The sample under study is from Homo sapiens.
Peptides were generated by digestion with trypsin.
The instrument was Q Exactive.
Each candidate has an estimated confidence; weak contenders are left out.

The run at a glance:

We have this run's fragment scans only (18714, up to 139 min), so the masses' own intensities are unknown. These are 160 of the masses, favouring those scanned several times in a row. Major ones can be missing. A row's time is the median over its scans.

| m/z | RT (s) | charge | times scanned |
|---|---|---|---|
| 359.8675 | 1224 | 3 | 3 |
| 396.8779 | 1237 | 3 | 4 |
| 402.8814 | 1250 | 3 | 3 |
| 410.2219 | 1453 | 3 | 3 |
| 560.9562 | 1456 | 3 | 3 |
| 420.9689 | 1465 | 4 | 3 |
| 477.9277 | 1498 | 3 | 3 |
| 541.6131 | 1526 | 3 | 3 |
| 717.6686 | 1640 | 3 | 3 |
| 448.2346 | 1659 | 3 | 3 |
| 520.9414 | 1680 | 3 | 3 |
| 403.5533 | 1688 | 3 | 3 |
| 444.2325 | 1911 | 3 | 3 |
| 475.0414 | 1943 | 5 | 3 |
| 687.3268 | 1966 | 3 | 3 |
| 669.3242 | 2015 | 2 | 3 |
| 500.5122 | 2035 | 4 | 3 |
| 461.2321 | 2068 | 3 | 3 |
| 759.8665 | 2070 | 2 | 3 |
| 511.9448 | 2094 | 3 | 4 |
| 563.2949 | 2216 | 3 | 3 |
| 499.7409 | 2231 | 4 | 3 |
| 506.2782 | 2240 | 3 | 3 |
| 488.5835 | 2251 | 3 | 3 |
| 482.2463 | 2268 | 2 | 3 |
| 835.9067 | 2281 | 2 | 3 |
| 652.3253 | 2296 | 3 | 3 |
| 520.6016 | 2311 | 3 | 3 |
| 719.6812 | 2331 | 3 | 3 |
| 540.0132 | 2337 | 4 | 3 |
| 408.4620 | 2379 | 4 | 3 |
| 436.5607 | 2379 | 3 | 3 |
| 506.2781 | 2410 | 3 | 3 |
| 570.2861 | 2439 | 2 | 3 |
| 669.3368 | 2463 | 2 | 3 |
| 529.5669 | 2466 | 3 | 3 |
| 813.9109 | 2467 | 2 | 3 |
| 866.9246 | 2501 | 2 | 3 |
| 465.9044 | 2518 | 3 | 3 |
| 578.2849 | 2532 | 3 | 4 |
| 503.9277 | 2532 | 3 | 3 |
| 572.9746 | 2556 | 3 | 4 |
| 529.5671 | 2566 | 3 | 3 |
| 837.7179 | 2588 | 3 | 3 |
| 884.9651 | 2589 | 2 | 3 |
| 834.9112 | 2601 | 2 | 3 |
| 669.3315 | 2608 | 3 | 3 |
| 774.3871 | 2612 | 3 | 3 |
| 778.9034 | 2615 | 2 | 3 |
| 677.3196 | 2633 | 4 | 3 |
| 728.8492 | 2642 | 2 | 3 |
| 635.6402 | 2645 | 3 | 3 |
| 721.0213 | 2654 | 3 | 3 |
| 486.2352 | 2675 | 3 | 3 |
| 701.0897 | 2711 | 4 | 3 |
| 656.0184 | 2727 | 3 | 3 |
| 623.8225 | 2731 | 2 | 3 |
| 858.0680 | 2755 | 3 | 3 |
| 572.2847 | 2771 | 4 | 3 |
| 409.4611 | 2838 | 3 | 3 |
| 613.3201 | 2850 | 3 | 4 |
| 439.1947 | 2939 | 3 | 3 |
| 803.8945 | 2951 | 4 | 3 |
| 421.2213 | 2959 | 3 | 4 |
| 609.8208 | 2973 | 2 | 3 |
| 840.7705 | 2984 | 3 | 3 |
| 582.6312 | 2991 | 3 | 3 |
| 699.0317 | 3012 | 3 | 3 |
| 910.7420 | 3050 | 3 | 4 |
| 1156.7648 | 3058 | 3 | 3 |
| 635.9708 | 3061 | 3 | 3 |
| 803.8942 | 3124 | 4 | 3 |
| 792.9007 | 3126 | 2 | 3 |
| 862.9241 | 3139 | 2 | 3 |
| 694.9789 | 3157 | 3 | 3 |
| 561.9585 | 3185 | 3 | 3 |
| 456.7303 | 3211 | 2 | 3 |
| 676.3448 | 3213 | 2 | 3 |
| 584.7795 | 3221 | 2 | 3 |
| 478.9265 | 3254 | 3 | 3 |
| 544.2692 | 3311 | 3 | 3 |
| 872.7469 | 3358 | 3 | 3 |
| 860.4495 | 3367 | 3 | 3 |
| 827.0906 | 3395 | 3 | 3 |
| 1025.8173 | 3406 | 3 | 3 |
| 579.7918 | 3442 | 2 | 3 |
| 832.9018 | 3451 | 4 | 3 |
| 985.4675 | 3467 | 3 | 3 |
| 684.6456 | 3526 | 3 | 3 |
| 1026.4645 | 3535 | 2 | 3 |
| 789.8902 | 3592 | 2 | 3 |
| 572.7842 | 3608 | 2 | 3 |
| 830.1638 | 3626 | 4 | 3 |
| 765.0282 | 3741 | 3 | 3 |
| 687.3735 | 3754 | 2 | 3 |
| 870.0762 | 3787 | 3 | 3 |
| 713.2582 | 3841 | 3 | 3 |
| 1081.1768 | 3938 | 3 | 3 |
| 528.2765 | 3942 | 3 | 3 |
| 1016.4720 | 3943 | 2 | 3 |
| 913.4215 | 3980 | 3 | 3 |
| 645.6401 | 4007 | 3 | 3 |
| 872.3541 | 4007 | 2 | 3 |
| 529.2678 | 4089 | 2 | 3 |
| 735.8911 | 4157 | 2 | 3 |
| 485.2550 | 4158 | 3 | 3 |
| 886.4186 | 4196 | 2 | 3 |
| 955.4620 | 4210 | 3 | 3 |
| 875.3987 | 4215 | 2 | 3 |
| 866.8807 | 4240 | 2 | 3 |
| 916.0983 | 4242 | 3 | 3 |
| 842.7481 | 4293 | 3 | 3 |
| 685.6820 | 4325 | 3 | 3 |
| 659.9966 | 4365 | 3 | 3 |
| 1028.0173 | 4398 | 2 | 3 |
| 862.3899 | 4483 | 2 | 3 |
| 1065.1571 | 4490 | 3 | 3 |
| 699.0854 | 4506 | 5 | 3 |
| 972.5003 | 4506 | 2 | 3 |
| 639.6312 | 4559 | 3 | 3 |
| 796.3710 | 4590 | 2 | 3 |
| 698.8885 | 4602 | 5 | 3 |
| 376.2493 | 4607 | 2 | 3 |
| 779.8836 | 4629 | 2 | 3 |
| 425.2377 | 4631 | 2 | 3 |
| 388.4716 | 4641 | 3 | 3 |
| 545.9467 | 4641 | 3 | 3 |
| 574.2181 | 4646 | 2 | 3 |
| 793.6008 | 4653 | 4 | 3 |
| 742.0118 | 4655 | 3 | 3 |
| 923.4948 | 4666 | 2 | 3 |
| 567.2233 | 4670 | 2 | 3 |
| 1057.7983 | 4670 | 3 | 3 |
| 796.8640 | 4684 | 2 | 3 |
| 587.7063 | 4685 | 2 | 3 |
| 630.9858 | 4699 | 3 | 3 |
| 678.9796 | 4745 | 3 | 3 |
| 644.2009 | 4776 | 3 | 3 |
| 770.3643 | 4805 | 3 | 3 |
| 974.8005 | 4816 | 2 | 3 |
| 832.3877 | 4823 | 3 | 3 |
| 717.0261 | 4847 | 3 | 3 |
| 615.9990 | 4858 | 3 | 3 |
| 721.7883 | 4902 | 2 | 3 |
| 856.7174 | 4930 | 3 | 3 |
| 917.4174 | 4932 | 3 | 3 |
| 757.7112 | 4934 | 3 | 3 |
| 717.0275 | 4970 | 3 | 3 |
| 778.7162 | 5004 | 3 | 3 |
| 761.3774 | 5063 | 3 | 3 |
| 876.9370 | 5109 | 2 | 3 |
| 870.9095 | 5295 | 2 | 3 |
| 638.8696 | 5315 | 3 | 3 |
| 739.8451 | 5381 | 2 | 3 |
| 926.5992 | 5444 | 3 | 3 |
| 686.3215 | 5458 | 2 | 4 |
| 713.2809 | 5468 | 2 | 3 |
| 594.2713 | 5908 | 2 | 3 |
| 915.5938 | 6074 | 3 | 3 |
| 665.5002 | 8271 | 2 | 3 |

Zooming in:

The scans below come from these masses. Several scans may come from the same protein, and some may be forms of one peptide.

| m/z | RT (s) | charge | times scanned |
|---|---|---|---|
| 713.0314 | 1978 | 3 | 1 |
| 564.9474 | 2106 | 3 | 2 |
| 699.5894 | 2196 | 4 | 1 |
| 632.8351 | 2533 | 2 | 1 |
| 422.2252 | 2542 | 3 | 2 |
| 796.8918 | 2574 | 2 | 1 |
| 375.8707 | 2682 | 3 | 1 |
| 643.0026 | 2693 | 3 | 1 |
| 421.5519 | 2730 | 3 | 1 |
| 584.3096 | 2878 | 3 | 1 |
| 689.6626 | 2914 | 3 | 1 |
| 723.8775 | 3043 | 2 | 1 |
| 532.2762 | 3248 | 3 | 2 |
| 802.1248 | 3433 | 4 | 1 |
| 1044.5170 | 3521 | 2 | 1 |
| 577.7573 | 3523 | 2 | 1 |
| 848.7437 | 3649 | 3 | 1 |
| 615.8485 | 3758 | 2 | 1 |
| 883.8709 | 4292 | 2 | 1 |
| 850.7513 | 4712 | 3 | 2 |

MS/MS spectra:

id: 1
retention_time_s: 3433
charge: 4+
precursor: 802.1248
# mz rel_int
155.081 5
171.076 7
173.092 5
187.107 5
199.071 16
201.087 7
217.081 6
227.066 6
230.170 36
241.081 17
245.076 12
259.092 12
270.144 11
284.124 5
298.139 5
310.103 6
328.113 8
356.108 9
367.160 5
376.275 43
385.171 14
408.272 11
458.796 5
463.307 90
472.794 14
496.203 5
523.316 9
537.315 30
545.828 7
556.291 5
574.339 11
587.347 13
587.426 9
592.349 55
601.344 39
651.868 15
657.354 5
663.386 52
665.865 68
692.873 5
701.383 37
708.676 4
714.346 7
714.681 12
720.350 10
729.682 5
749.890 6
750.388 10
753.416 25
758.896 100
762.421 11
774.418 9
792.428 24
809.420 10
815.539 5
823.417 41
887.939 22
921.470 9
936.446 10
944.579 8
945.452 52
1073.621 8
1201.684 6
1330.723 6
Peaks accounted for:
y1	376.275
y2	463.307
y3	592.349
y4	663.386
y5	792.428
y6	921.470
b1	587.426
b3	815.539
b3²⁺	408.272
b4	944.579
b4²⁺	472.794
b5	1073.621
b5²⁺	537.315
b6	1201.684
b6²⁺	601.344
b7	1330.723
b7²⁺	665.865
b8²⁺	701.383
b9²⁺	758.896
b10²⁺	823.417
b11²⁺	887.939
b12²⁺	945.452
y3-H2O	574.339
y5-H2O	774.418
b7-NH3²⁺	657.354
b8-NH3²⁺	692.873
b9-H2O²⁺	749.890
b9-NH3²⁺	750.388
b12-H2O²⁺	936.446
internal EA-CO	173.092
internal ES-H2O	199.071
internal EA	201.087
internal ES	217.081
internal DE-H2O	227.066
internal EE-H2O	241.081
internal DE	245.076
internal EE	259.092
cleaved tag	230.170
Candidates, best first:
* [+229.1629]-K[+229.1629]VEEEQEADEEDVS[+79.9663]EEEAESK[+229.1629] (0.99)
From: Thioredoxin-related transmembrane protein 1 (TMX1, Q9H3N1)

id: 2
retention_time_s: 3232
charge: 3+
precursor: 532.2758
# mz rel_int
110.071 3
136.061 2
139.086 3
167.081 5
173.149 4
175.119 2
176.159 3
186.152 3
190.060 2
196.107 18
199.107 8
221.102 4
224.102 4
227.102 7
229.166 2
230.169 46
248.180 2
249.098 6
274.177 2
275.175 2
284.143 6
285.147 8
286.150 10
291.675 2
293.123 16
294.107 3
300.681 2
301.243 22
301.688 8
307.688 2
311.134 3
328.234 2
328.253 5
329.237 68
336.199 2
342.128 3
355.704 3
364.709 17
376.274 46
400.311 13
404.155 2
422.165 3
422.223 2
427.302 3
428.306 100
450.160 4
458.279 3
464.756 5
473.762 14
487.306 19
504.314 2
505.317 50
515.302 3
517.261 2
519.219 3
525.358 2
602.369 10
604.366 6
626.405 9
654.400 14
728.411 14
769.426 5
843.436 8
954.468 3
Peaks accounted for:
y1	376.274
y2	505.317
y3	602.369
y3²⁺	301.688
b1	329.237
b2	428.306
b3	525.358
b4	654.400
b5	769.426
y2-H2O	487.306
y4-H3PO4²⁺	336.199
y5-H3PO4	728.411
y5-H3PO4²⁺	364.709
y6-H3PO4	843.436
y6-H3PO4²⁺	422.223
a1	301.243
a2	400.311
a4	626.405
internal PE-CO	199.107
internal PE	227.102
internal PED	342.128
cleaved tag	230.169
Candidates, best first:
* [+229.1629]-VVPEDGS[+79.9663]PEK[+229.1629] (0.99)
From: A-kinase anchor protein 17A (AKAP17A, Q02040)

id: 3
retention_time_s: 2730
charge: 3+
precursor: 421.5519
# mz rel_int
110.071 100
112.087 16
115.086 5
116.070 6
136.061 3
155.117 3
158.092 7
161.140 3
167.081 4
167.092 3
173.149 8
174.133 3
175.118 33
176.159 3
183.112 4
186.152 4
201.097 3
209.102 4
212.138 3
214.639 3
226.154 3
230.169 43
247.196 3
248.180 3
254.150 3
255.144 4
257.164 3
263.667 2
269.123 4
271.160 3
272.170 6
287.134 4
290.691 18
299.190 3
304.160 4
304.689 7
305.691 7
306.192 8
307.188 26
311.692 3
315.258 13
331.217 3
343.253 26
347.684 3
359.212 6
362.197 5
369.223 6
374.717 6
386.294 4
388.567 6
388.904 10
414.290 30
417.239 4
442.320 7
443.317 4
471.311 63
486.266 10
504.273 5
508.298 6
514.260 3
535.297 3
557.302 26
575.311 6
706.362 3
Peaks accounted for:
y1	175.118
y2	304.160
y3	417.239
b1	343.253
b2	414.290
b3	471.311
b4²⁺	304.689
y1-NH3	158.092
y2-NH3	287.134
y4-H3PO4	486.266
y5-H3PO4	557.302
y6-H3PO4²⁺	347.684
b6-H3PO4²⁺	374.717
a1	315.258
a2	386.294
a3	443.317
internal HA	209.102
imm(H)	110.071
imm(R-NH3)	112.087
cleaved tag	230.169
Candidates, best first:
* [+229.1629]-LAGHAS[+79.9663]LER (0.99)
From: Kinesin-like protein KIF26A (KIF26A, Q9ULI4)

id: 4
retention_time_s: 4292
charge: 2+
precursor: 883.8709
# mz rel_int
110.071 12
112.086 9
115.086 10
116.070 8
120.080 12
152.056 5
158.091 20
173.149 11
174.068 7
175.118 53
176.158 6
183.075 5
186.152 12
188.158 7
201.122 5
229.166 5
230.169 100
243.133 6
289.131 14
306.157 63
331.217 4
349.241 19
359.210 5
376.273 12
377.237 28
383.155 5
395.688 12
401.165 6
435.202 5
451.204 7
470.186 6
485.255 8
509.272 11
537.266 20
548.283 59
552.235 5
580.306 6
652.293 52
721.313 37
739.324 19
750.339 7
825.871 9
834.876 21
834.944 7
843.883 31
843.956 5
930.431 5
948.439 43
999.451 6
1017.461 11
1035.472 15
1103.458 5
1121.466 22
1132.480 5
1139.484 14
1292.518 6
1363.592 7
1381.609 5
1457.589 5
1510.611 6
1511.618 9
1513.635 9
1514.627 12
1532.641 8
Peaks accounted for:
y1	175.118
y2	306.157
y3	435.202
y4	548.283
y6	750.339
y8	948.439
b1	377.237
b2	537.266
b3	652.293
y1-NH3	158.091
y2-NH3	289.131
y8-H2O	930.431
y9-H3PO4	1017.461
y10-H3PO4	1132.480
y11-H3PO4	1292.518
b4-H3PO4	721.313
b8-H3PO4	1121.466
b10-H3PO4	1363.592
a1	349.241
a2	509.272
parent-H3PO4²⁺	834.876
internal LE	243.133
internal PTSD	401.165
imm(R-NH3)	112.086
imm(F)	120.080
cleaved tag	230.169
Candidates, best first:
* [+229.1629]-FC[+57.0215]DS[+79.9663]PTSDLEMR (0.90)
* [+229.1629]-FC[+57.0215]DSPT[+79.9663]SDLEMR (0.05)
The peaks do not settle the modification site.
From: Zinc finger protein 609 (ZNF609, O15014)

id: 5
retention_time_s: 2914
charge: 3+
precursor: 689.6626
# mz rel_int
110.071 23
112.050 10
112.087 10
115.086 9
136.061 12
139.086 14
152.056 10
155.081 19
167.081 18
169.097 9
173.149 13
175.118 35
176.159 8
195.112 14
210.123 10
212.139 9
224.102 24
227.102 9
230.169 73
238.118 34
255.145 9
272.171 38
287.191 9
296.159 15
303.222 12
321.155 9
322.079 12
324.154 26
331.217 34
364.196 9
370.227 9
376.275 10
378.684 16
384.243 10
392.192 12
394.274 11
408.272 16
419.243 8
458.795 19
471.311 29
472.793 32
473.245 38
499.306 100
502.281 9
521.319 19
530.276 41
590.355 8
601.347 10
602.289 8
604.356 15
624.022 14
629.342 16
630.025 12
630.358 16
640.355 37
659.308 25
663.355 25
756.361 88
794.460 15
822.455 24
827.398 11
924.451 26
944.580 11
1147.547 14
Peaks accounted for:
y1	175.118
y5	473.245
y6	602.289
y7	659.308
y8	756.361
y8²⁺	378.684
y9	827.398
y10	924.451
b1	331.217
b3	499.306
b6	822.455
y7-H2O²⁺	321.155
y13-H3PO4	1147.547
a1	303.222
a3	471.311
a6	794.460
internal PGS[+79.9663]	322.079
internal PPE	324.154
imm(R-NH3)	112.087
cleaved tag	230.169
Candidates, best first:
* [+229.1629]-TPAPPEPGS[+79.9663]PAPGEGPSGR (0.99)
From: TCF3 fusion partner (TFPT, P0C1Z6)

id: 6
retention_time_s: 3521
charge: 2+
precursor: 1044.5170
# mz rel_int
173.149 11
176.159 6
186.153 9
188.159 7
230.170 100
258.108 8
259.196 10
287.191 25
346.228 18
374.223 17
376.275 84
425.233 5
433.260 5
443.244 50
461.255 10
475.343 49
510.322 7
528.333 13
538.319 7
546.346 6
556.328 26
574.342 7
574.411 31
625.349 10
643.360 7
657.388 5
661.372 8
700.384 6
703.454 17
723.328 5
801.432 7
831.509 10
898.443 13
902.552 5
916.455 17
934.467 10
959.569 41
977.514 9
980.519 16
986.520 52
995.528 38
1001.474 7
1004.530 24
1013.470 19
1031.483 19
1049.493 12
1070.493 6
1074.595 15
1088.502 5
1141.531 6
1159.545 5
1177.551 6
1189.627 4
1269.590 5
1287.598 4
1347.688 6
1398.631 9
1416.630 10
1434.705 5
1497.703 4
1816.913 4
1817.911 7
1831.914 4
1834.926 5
Peaks accounted for:
y1	376.275
y2	475.343
y3	574.411
y4	703.454
y5	831.509
y6	902.552
y7	959.569
y8	1074.595
y9	1189.627
y11	1347.688
b1	287.191
b2	374.223
b3	461.255
b4	574.342
b3-H2O	443.244
b4-H2O	556.328
b5-H3PO4	643.360
b5-H2O	723.328
b6-H3PO4	700.384
b7-H3PO4	801.432
b8-H3PO4	916.455
b9-H3PO4	1031.483
b10-H3PO4	1088.502
b11-H3PO4	1159.545
b12-H3PO4	1287.598
b13-H3PO4	1416.630
a1	259.196
a2	346.228
a3	433.260
a4	546.346
parent-H3PO4²⁺	995.528
internal QE	258.108
cleaved tag	230.170
Candidates, best first:
* [+229.1629]-GSSLS[+79.9663]GTDDGAQEVVK[+229.1629] (0.60)
* [+229.1629]-GSSLSGT[+79.9663]DDGAQEVVK[+229.1629] (0.25)
* [+229.1629]-GSS[+79.9663]LSGTDDGAQEVVK[+229.1629] (0.15)
The peaks do not settle the modification site.
From: Brefeldin A-inhibited guanine nucleotide-exchange protein 2 (ARFGEF2, Q9Y6D5)

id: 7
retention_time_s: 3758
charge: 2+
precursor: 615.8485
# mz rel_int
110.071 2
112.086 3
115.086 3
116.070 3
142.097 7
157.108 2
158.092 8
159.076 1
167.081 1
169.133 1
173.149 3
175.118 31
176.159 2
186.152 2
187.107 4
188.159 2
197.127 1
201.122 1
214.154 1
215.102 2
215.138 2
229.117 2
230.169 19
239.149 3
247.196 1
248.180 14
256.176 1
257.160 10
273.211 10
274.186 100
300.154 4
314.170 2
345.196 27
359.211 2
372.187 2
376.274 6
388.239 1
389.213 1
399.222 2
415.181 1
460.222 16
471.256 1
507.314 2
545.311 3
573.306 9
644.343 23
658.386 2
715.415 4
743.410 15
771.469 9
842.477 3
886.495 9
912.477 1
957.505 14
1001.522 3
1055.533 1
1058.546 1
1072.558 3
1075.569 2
Peaks accounted for:
y1	175.118
y2	274.186
y3	389.213
y7	886.495
b1	345.196
b5	842.477
b6	957.505
y1-H2O	157.108
y1-NH3	158.092
y2-H2O	256.176
y2-NH3	257.160
y3-NH3	372.187
internal DV-CO	187.107
internal DV	215.102
imm(R-NH3)	112.086
cleaved tag	230.169
Candidates, best first:
* [+229.1629]-DRRGQDVR (0.95)
From: Magnesium-dependent phosphatase 1 (MDP1, Q86V88)

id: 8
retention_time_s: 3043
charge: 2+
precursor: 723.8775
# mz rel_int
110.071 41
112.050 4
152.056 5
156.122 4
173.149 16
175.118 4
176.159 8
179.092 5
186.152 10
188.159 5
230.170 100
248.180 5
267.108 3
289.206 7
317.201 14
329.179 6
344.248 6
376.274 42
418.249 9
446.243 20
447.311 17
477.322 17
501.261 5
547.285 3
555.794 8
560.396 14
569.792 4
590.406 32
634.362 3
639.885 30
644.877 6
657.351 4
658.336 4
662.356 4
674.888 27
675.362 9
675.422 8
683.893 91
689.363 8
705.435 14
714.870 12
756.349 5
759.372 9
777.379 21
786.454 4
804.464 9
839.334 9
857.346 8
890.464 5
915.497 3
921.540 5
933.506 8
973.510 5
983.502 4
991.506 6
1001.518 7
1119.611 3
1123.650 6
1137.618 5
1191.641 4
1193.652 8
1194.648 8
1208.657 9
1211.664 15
Peaks accounted for:
y1	376.274
y2	477.322
y3	590.406
b2	547.285
b4	857.346
b4-H3PO4	759.372
b4-H2O	839.334
parent-H3PO4²⁺	674.888
parent-H2O²⁺	714.870
cleaved tag	230.170
Candidates, best first:
* [+229.1629]-WMT[+79.9663]ELTK[+229.1629] (0.50)
From: Protein FAM13B (FAM13B, Q9NYF5), if the peptide is right

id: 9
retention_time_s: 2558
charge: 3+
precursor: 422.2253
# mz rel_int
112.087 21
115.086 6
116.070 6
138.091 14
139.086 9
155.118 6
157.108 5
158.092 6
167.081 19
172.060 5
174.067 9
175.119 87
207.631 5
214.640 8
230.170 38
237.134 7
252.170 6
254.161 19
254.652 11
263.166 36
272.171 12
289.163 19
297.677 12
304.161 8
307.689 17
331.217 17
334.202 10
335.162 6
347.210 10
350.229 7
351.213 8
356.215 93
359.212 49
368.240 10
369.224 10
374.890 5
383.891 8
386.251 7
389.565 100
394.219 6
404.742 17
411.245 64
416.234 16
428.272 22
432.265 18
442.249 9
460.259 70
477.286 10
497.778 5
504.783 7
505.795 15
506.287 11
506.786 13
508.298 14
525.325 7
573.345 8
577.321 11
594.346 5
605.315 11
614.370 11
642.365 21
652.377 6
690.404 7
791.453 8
Peaks accounted for:
y1	175.119
y2	331.217
y3	428.272
y3²⁺	214.640
y4	525.325
y4²⁺	263.166
b1	359.212
b2	460.259
b3	573.345
y1-H2O	157.108
y1-NH3	158.092
y3-NH3	411.245
y4-NH3	508.298
y4-NH3²⁺	254.652
y5-H3PO4	594.346
y5-H3PO4²⁺	297.677
y7-H3PO4²⁺	404.742
b2-H2O	442.249
b4-H3PO4	642.365
a2	432.265
parent-H3PO4³⁺	389.565
internal PR	254.161
internal PPR	351.213
imm(R-NH3)	112.087
cleaved tag	230.170
Candidates, best first:
* [+229.1629]-ETLS[+79.9663]PPRR (0.99)
From: TCF3 fusion partner (TFPT, P0C1Z6)

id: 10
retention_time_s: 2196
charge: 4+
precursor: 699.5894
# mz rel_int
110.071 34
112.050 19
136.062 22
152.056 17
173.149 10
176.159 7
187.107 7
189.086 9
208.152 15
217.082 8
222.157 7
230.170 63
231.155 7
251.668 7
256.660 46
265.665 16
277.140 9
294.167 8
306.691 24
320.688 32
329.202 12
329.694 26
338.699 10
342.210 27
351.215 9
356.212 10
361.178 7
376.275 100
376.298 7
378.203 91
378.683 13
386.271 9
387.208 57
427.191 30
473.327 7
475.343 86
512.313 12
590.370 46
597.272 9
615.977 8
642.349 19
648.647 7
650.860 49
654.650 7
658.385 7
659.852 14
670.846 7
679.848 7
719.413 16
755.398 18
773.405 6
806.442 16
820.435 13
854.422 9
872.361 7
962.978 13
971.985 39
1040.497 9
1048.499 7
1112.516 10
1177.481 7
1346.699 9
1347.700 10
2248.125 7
Peaks accounted for:
y1	376.275
y2	475.343
y3	590.370
y4	719.413
y5	806.442
y11	1346.699
y13²⁺	820.435
b1	386.271
b3²⁺	265.665
b4	658.385
b4²⁺	329.694
b5	773.405
b5²⁺	387.208
y16-H3PO4²⁺	962.978
b3-H2O	512.313
b3-H2O²⁺	256.660
b4-H2O²⁺	320.688
b5-H2O	755.398
b5-H2O²⁺	378.203
internal ST	189.086
internal SE	217.082
internal HR	294.167
internal RPP	351.215
imm(H)	110.071
cleaved tag	230.170
y11 iso1	1347.700
Candidates, best first:
* [+229.1629]-RGSQN[+0.9840]S[+79.9663]SEHRPPASSTSEDVK[+229.1629] (0.85)
From: Zinc finger protein 609 (ZNF609, O15014)

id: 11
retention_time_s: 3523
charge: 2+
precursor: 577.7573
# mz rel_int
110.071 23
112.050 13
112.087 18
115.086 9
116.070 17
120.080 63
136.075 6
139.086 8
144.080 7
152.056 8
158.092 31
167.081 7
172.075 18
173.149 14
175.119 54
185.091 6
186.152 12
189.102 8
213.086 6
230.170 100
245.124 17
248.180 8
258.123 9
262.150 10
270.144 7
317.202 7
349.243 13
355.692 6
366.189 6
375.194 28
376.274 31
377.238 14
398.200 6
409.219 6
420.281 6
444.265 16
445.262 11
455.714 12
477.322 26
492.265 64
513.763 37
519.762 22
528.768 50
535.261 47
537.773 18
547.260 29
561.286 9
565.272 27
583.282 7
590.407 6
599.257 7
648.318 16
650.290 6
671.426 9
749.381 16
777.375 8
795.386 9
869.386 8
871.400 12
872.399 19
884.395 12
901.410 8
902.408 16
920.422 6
Peaks accounted for:
y1	175.119
y2	262.150
y3	409.219
b1	377.238
b2	492.265
y1-NH3	158.092
y2-NH3	245.124
y5-H3PO4	565.272
b3-H3PO4	561.286
b4-H3PO4	648.318
b5-H3PO4	795.386
a1	349.243
parent-H3PO4²⁺	528.768
imm(R-NH3)	112.087
imm(F)	120.080
cleaved tag	230.170
Candidates, best first:
* [+229.1629]-FDS[+79.9663]SFSR (0.60)
* [+229.1629]-FDSS[+79.9663]FSR (0.35)
The peaks do not settle the modification site.
From: Zinc finger protein 22 (ZNF22, P17026)

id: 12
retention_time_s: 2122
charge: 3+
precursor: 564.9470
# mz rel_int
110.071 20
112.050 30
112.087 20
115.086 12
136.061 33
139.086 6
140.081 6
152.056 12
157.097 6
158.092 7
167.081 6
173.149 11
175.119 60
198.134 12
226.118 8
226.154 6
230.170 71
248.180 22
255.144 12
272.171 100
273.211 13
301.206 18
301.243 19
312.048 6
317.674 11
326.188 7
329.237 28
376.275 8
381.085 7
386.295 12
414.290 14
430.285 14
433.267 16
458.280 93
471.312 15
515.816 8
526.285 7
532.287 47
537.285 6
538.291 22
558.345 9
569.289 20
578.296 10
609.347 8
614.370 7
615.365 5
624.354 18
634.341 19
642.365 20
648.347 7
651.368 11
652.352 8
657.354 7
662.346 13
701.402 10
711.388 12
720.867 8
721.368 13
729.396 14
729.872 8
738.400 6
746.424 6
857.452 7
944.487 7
Peaks accounted for:
y1	175.119
y2	272.171
b1	329.237
b2	458.280
b4	642.365
b5	729.396
b6	857.452
b7	944.487
y1-NH3	158.092
y2-NH3	255.144
y6-H3PO4	651.368
y6-H3PO4²⁺	326.188
y7-H3PO4	738.400
y11-H3PO4²⁺	569.289
b4-H2O	624.354
b5-H2O	711.388
b11-H3PO4²⁺	662.346
a1	301.243
a2	430.285
a4	614.370
a5	701.402
parent-H3PO4³⁺	532.287
imm(R-NH3)	112.087
cleaved tag	230.170
Candidates, best first:
* [+229.1629]-VEPSSQSPGRS[+79.9663]PR (0.95)
From: ELKS/Rab6-interacting/CAST family member 1 (ERC1, Q8IUD2)

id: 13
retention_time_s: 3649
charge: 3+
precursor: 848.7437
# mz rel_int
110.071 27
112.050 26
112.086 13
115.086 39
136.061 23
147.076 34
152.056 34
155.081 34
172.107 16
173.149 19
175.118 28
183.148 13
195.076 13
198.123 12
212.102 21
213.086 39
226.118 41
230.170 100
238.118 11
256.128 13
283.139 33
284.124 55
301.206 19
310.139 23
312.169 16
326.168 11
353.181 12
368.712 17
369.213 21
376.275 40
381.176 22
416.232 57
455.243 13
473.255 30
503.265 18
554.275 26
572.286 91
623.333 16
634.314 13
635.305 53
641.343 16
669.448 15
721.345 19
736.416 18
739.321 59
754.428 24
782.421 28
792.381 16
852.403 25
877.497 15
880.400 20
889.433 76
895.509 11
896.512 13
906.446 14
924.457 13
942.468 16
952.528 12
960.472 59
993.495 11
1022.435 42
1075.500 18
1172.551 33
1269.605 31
Peaks accounted for:
y1	175.118
y6	634.314
y7	721.345
y8	792.381
y9	889.433
y10	960.472
y11	1075.500
y12	1172.551
y13	1269.605
y13²⁺	635.305
b1	301.206
b2	416.232
b3	503.265
b6	880.400
y10-H2O	942.468
b4-H3PO4	572.286
b6-H3PO4	782.421
b7-H3PO4	895.509
b8-H3PO4	952.528
a6	852.403
internal PAS-H2O	238.118
internal PAS	256.128
internal GPQ	283.139
internal PDA	284.124
internal PPD	310.139
internal PPDA	381.176
imm(R-NH3)	112.086
cleaved tag	230.170
b7-H3PO4 iso1	896.512
Candidates, best first:
* [+229.1629]-ADSS[+79.9663]PILGPQPPDAPASGTEATR (0.98)
From: Transcription factor HIVEP3 (HIVEP3, Q5T1R4)

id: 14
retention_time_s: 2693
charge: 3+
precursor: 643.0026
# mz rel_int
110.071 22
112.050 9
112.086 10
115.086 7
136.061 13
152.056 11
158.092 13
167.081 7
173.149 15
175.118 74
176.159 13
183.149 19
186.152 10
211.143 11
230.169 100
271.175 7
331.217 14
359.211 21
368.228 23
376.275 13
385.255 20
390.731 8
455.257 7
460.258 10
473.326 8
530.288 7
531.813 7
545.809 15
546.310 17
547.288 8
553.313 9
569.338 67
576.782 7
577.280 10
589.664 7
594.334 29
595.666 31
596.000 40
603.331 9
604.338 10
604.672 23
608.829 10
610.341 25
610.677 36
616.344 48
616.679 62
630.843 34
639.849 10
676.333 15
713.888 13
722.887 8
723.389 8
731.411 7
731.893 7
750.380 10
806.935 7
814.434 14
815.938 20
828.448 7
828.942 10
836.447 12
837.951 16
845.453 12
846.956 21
Peaks accounted for:
y1	175.118
y3	385.255
y5	569.338
b1	359.211
b2	460.258
b3	547.288
b4	676.333
b6²⁺	545.809
y1-NH3	158.092
y2-NH3	271.175
y3-NH3	368.228
y4-NH3	455.257
b8-H3PO4²⁺	630.843
b10-H3PO4²⁺	722.887
a1	331.217
parent-H3PO4³⁺	610.341
imm(R-NH3)	112.086
cleaved tag	230.169
b6²⁺ iso1	546.310
parent-H3PO4³⁺ iso1	610.677
b10-H3PO4²⁺ iso1	723.389
Candidates, best first:
* [+229.1629]-ETSEGK[+229.1629]TS[+79.9663]PSPIR (0.85)
* [+229.1629]-ETSEGK[+229.1629]T[+79.9663]SPSPIR (0.15)
The peaks do not settle the modification site.
From: Histone acetyltransferase KAT6B (KAT6B, Q8WYB5)

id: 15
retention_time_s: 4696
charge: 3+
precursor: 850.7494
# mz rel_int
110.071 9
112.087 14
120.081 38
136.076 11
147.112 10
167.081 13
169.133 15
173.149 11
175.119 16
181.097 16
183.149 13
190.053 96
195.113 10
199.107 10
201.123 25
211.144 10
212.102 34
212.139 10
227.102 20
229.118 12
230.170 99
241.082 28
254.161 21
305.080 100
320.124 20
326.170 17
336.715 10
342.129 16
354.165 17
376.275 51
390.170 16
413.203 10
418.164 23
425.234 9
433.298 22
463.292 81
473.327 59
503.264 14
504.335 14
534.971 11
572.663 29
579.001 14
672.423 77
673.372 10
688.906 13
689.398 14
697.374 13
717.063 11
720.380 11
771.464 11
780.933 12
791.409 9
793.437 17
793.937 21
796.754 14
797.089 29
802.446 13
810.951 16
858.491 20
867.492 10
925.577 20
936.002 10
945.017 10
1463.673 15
Peaks accounted for:
y1	376.275
y2	433.298
y3	504.335
y5	672.423
y5²⁺	336.715
y7	925.577
y7²⁺	463.292
b1	190.053
b2	305.080
b3	418.164
y11-H3PO4²⁺	688.906
y14-H3PO4²⁺	858.491
b2-CH4SO	241.082
b3-CH4SO	354.165
a3	390.170
internal LP-CO	183.149
internal PE-CO	199.107
internal DL-CO	201.123
internal LP	211.144
internal PE	227.102
internal DL	229.118
internal PR	254.161
internal FGD	320.124
internal DLP	326.170
imm(R-NH3)	112.087
imm(F)	120.081
cleaved tag	230.170
Candidates, best first:
* [+42.0106]-M[+15.9949]DLFGDLPEPERS[+79.9663]PRPAAGK[+229.1629] (0.99)
From: Integrin-linked kinase-associated serine/threonine phosphatase 2C (ILKAP, Q9H0C8)

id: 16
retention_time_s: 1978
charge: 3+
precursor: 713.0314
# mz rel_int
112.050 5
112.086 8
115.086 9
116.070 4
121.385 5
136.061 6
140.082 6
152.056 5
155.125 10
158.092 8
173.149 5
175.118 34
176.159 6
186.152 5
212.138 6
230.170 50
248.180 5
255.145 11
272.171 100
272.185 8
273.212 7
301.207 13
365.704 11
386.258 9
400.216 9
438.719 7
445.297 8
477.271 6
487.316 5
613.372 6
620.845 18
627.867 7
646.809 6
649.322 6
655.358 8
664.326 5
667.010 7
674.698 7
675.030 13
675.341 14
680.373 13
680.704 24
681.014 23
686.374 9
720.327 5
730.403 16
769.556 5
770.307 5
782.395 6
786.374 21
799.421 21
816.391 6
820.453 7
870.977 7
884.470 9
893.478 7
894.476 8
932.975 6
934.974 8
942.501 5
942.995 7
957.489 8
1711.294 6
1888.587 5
Peaks accounted for:
y1	175.118
y2	272.171
y8	786.374
y10²⁺	620.845
b2	487.316
b4	730.403
b4²⁺	365.704
y1-NH3	158.092
y2-NH3	255.145
y11-H3PO4²⁺	655.358
b5-H3PO4	799.421
b5-H3PO4²⁺	400.216
b13-H3PO4²⁺	884.470
parent-H3PO4³⁺	680.373
imm(R-NH3)	112.086
cleaved tag	230.170
parent-H3PO4³⁺ iso1	680.704
Candidates, best first:
* [+229.1629]-TRQDS[+79.9663]PK[+229.1629]PSGSGEPR (0.90)
From: Transcription factor HIVEP3 (HIVEP3, Q5T1R4)

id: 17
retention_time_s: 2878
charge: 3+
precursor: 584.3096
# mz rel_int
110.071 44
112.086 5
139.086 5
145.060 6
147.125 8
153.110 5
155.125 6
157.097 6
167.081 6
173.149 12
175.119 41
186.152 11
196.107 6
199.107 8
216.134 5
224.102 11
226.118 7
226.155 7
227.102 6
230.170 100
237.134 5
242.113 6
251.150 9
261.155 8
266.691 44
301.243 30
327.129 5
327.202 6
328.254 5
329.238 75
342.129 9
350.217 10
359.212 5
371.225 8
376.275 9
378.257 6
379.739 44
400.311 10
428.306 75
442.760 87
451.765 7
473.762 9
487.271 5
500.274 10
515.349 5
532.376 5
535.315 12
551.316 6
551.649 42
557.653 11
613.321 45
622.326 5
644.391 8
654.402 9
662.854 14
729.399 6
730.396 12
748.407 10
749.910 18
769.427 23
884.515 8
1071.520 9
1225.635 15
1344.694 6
Against scan 2, the neutral mass is about 156.10 Da heavier. The peaks in common include that scan's b1, b2, b4 and b5. Moved by the same mass, divided by the ion's charge: scan 2's y1 to 532.376 (y2 here), y3²⁺ to 379.739 (y4²⁺ here).
Peaks accounted for:
y1	175.119
y2	532.376
y2²⁺	266.691
y4²⁺	379.739
b1	329.238
b2	428.306
b4	654.402
b5	769.427
y2-NH3	515.349
y3-NH3	644.391
y4-NH3²⁺	371.225
y6-H3PO4	884.515
y6-H3PO4²⁺	442.760
y7-H3PO4²⁺	500.274
y9-H3PO4	1225.635
y9-H3PO4²⁺	613.321
y10-H3PO4²⁺	662.854
a1	301.243
a2	400.311
parent-H3PO4³⁺	551.649
internal PE-CO	199.107
internal PE	227.102
internal PED	342.129
imm(R-NH3)	112.086
cleaved tag	230.170
Candidates, best first:
* [+229.1629]-VVPEDGS[+79.9663]PEK[+229.1629]R (0.99)
From: A-kinase anchor protein 17A (AKAP17A, Q02040)

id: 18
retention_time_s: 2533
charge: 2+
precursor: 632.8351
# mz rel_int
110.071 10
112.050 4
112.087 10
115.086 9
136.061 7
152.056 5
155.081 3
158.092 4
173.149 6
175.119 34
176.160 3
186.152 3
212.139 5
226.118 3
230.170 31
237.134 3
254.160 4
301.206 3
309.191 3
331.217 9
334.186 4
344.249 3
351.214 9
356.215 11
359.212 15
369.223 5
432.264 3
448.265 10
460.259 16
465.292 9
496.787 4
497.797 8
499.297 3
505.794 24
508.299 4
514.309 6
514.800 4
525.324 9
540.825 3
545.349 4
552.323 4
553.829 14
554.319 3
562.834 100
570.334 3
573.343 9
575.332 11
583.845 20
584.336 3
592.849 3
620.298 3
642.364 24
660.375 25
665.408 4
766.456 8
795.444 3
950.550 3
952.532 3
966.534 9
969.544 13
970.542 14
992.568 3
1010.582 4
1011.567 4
The same neutral mass as scan 9, in a different charge state and at about the same time. The peaks in common include scan 9's b1, b2, b3, y1, y2 and y4.
Peaks accounted for:
y1	175.119
y2	331.217
y4	525.324
b1	359.212
b2	460.259
b3	573.343
y1-NH3	158.092
y4-NH3	508.299
b4-H3PO4	642.364
b7-H3PO4	992.568
b7-H3PO4²⁺	496.787
a2	432.264
a3	545.349
parent-H3PO4²⁺	583.845
internal PPR	351.214
imm(R-NH3)	112.087
cleaved tag	230.170
Candidates, best first:
* [+229.1629]-ETLS[+79.9663]PPRR (0.99)
From: TCF3 fusion partner (TFPT, P0C1Z6)

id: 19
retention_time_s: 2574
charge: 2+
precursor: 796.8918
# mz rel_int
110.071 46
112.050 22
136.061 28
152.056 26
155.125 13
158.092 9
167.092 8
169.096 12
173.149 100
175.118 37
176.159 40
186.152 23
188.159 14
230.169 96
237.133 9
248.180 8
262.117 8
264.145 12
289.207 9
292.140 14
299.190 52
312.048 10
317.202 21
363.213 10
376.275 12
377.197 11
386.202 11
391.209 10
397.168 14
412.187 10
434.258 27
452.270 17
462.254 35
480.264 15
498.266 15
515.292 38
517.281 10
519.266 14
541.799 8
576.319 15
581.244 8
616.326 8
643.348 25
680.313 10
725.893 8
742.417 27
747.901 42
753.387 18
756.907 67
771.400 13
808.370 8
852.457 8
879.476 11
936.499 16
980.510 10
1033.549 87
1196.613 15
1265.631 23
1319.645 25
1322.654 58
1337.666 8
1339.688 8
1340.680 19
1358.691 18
Peaks accounted for:
y1	175.118
y5	515.292
y6	643.348
y7	742.417
y8	879.476
y9	936.499
y10	1033.549
y10²⁺	517.281
y11	1196.613
b1	397.168
y1-NH3	158.092
y5-NH3	498.266
b2-H3PO4	462.254
b4-H3PO4	616.326
b5-H3PO4	753.387
b6-H3PO4	852.457
b7-H3PO4	980.510
parent-H3PO4²⁺	747.901
internal PGH	292.140
internal PGHV	391.209
internal PGHVQ	519.266
imm(H)	110.071
cleaved tag	230.169
Candidates, best first:
* [+229.1629]-S[+79.9663]YPGHVQPATAR (0.99)
From: Protein Hook homolog 3 (HOOK3, Q86VS8)

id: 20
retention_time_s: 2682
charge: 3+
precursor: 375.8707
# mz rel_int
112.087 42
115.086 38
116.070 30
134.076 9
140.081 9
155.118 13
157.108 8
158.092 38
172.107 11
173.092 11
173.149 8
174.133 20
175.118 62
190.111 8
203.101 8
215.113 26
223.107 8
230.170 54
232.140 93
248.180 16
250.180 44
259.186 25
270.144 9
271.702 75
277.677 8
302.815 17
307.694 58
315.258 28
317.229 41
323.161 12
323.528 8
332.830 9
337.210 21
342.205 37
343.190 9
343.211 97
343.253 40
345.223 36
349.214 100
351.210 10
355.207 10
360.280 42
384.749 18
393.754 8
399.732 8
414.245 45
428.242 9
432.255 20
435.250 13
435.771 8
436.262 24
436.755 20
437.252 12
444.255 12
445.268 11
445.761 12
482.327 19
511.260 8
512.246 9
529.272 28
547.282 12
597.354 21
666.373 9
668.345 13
Peaks accounted for:
y1	175.118
y2	232.140
y3	345.223
b1	343.253
b2²⁺	250.180
b3²⁺	307.694
y1-H2O	157.108
y1-NH3	158.092
y2-NH3	215.113
y4-H3PO4	414.245
y5-H3PO4	529.272
y6-H3PO4²⁺	343.190
b2-NH3	482.327
b3-NH3	597.354
b4-H3PO4²⁺	342.205
a1	315.258
parent-H3PO4³⁺	343.211
imm(R-NH3)	112.087
cleaved tag	230.170
Candidates, best first:
* [+229.1629]-LRDS[+79.9663]LGR (0.99)
From: Complex I assembly factor ACAD9, mitochondrial (ACAD9, Q9H845)

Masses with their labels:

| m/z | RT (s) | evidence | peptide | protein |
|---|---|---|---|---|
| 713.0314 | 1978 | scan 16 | [+229.1629]-TRQDS[+79.9663]PK[+229.1629]PSGSGEPR | HIVEP3 |
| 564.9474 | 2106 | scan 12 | [+229.1629]-VEPSSQSPGRS[+79.9663]PR | ERC1 |
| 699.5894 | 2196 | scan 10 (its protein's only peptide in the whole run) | [+229.1629]-RGSQN[+0.9840]S[+79.9663]SEHRPPASSTSEDVK[+229.1629] | ZNF609 (rests on one peptide) |
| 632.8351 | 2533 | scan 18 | [+229.1629]-ETLS[+79.9663]PPRR | TFPT |
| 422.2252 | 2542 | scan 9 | [+229.1629]-ETLS[+79.9663]PPRR | TFPT |
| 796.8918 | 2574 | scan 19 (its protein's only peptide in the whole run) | [+229.1629]-S[+79.9663]YPGHVQPATAR | HOOK3 (rests on one peptide) |
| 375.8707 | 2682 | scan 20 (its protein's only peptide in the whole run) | [+229.1629]-LRDS[+79.9663]LGR | ACAD9 (rests on one peptide) |
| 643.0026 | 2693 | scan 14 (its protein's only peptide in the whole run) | [+229.1629]-ETSEGK[+229.1629]TS[+79.9663]PSPIR (site uncertain) | KAT6B (rests on one peptide) |
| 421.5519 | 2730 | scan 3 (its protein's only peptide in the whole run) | [+229.1629]-LAGHAS[+79.9663]LER | KIF26A (rests on one peptide) |
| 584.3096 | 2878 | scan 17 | [+229.1629]-VVPEDGS[+79.9663]PEK[+229.1629]R | AKAP17A |
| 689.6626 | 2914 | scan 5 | [+229.1629]-TPAPPEPGS[+79.9663]PAPGEGPSGR | TFPT |
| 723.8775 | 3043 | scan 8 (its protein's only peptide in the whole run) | [+229.1629]-WMT[+79.9663]ELTK[+229.1629] (uncertain) | FAM13B, if the peptide is right (rests on one peptide) |
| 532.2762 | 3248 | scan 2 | [+229.1629]-VVPEDGS[+79.9663]PEK[+229.1629] | AKAP17A |
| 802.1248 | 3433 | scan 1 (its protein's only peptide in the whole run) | [+229.1629]-K[+229.1629]VEEEQEADEEDVS[+79.9663]EEEAESK[+229.1629] | TMX1 (rests on one peptide) |
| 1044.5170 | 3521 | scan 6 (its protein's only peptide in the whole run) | [+229.1629]-GSSLS[+79.9663]GTDDGAQEVVK[+229.1629] (site uncertain) | ARFGEF2 (rests on one peptide) |
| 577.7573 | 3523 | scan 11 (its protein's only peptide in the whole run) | [+229.1629]-FDS[+79.9663]SFSR (site uncertain) | ZNF22 (rests on one peptide) |
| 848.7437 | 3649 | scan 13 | [+229.1629]-ADSS[+79.9663]PILGPQPPDAPASGTEATR | HIVEP3 |
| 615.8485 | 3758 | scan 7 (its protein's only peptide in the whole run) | [+229.1629]-DRRGQDVR | MDP1 (rests on one peptide) |
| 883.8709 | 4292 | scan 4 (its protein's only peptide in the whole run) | [+229.1629]-FC[+57.0215]DS[+79.9663]PTSDLEMR (site uncertain) | ZNF609 (rests on one peptide) |
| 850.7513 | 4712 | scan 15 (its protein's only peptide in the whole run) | [+42.0106]-M[+15.9949]DLFGDLPEPERS[+79.9663]PRPAAGK[+229.1629] | ILKAP (rests on one peptide) |

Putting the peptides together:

- Scans 2 and 17: 2 peptides of A-kinase anchor protein 17A (AKAP17A, Q02040). These scans cover residues 531-541 of its 695 residues.
- Scans 4 and 10: 2 peptides of Zinc finger protein 609 (ZNF609, O15014). These scans cover residues 355-366 and 411-431 of its 1411 residues.
- Scans 5, 9 and 18: 2 peptides of TCF3 fusion partner (TFPT, P0C1Z6). These scans cover residues 164-190 of its 253 residues.
- Scans 13 and 16: 2 peptides of Transcription factor HIVEP3 (HIVEP3, Q5T1R4). These scans cover residues 1892-1914 and 2378-2392 of its 2406 residues.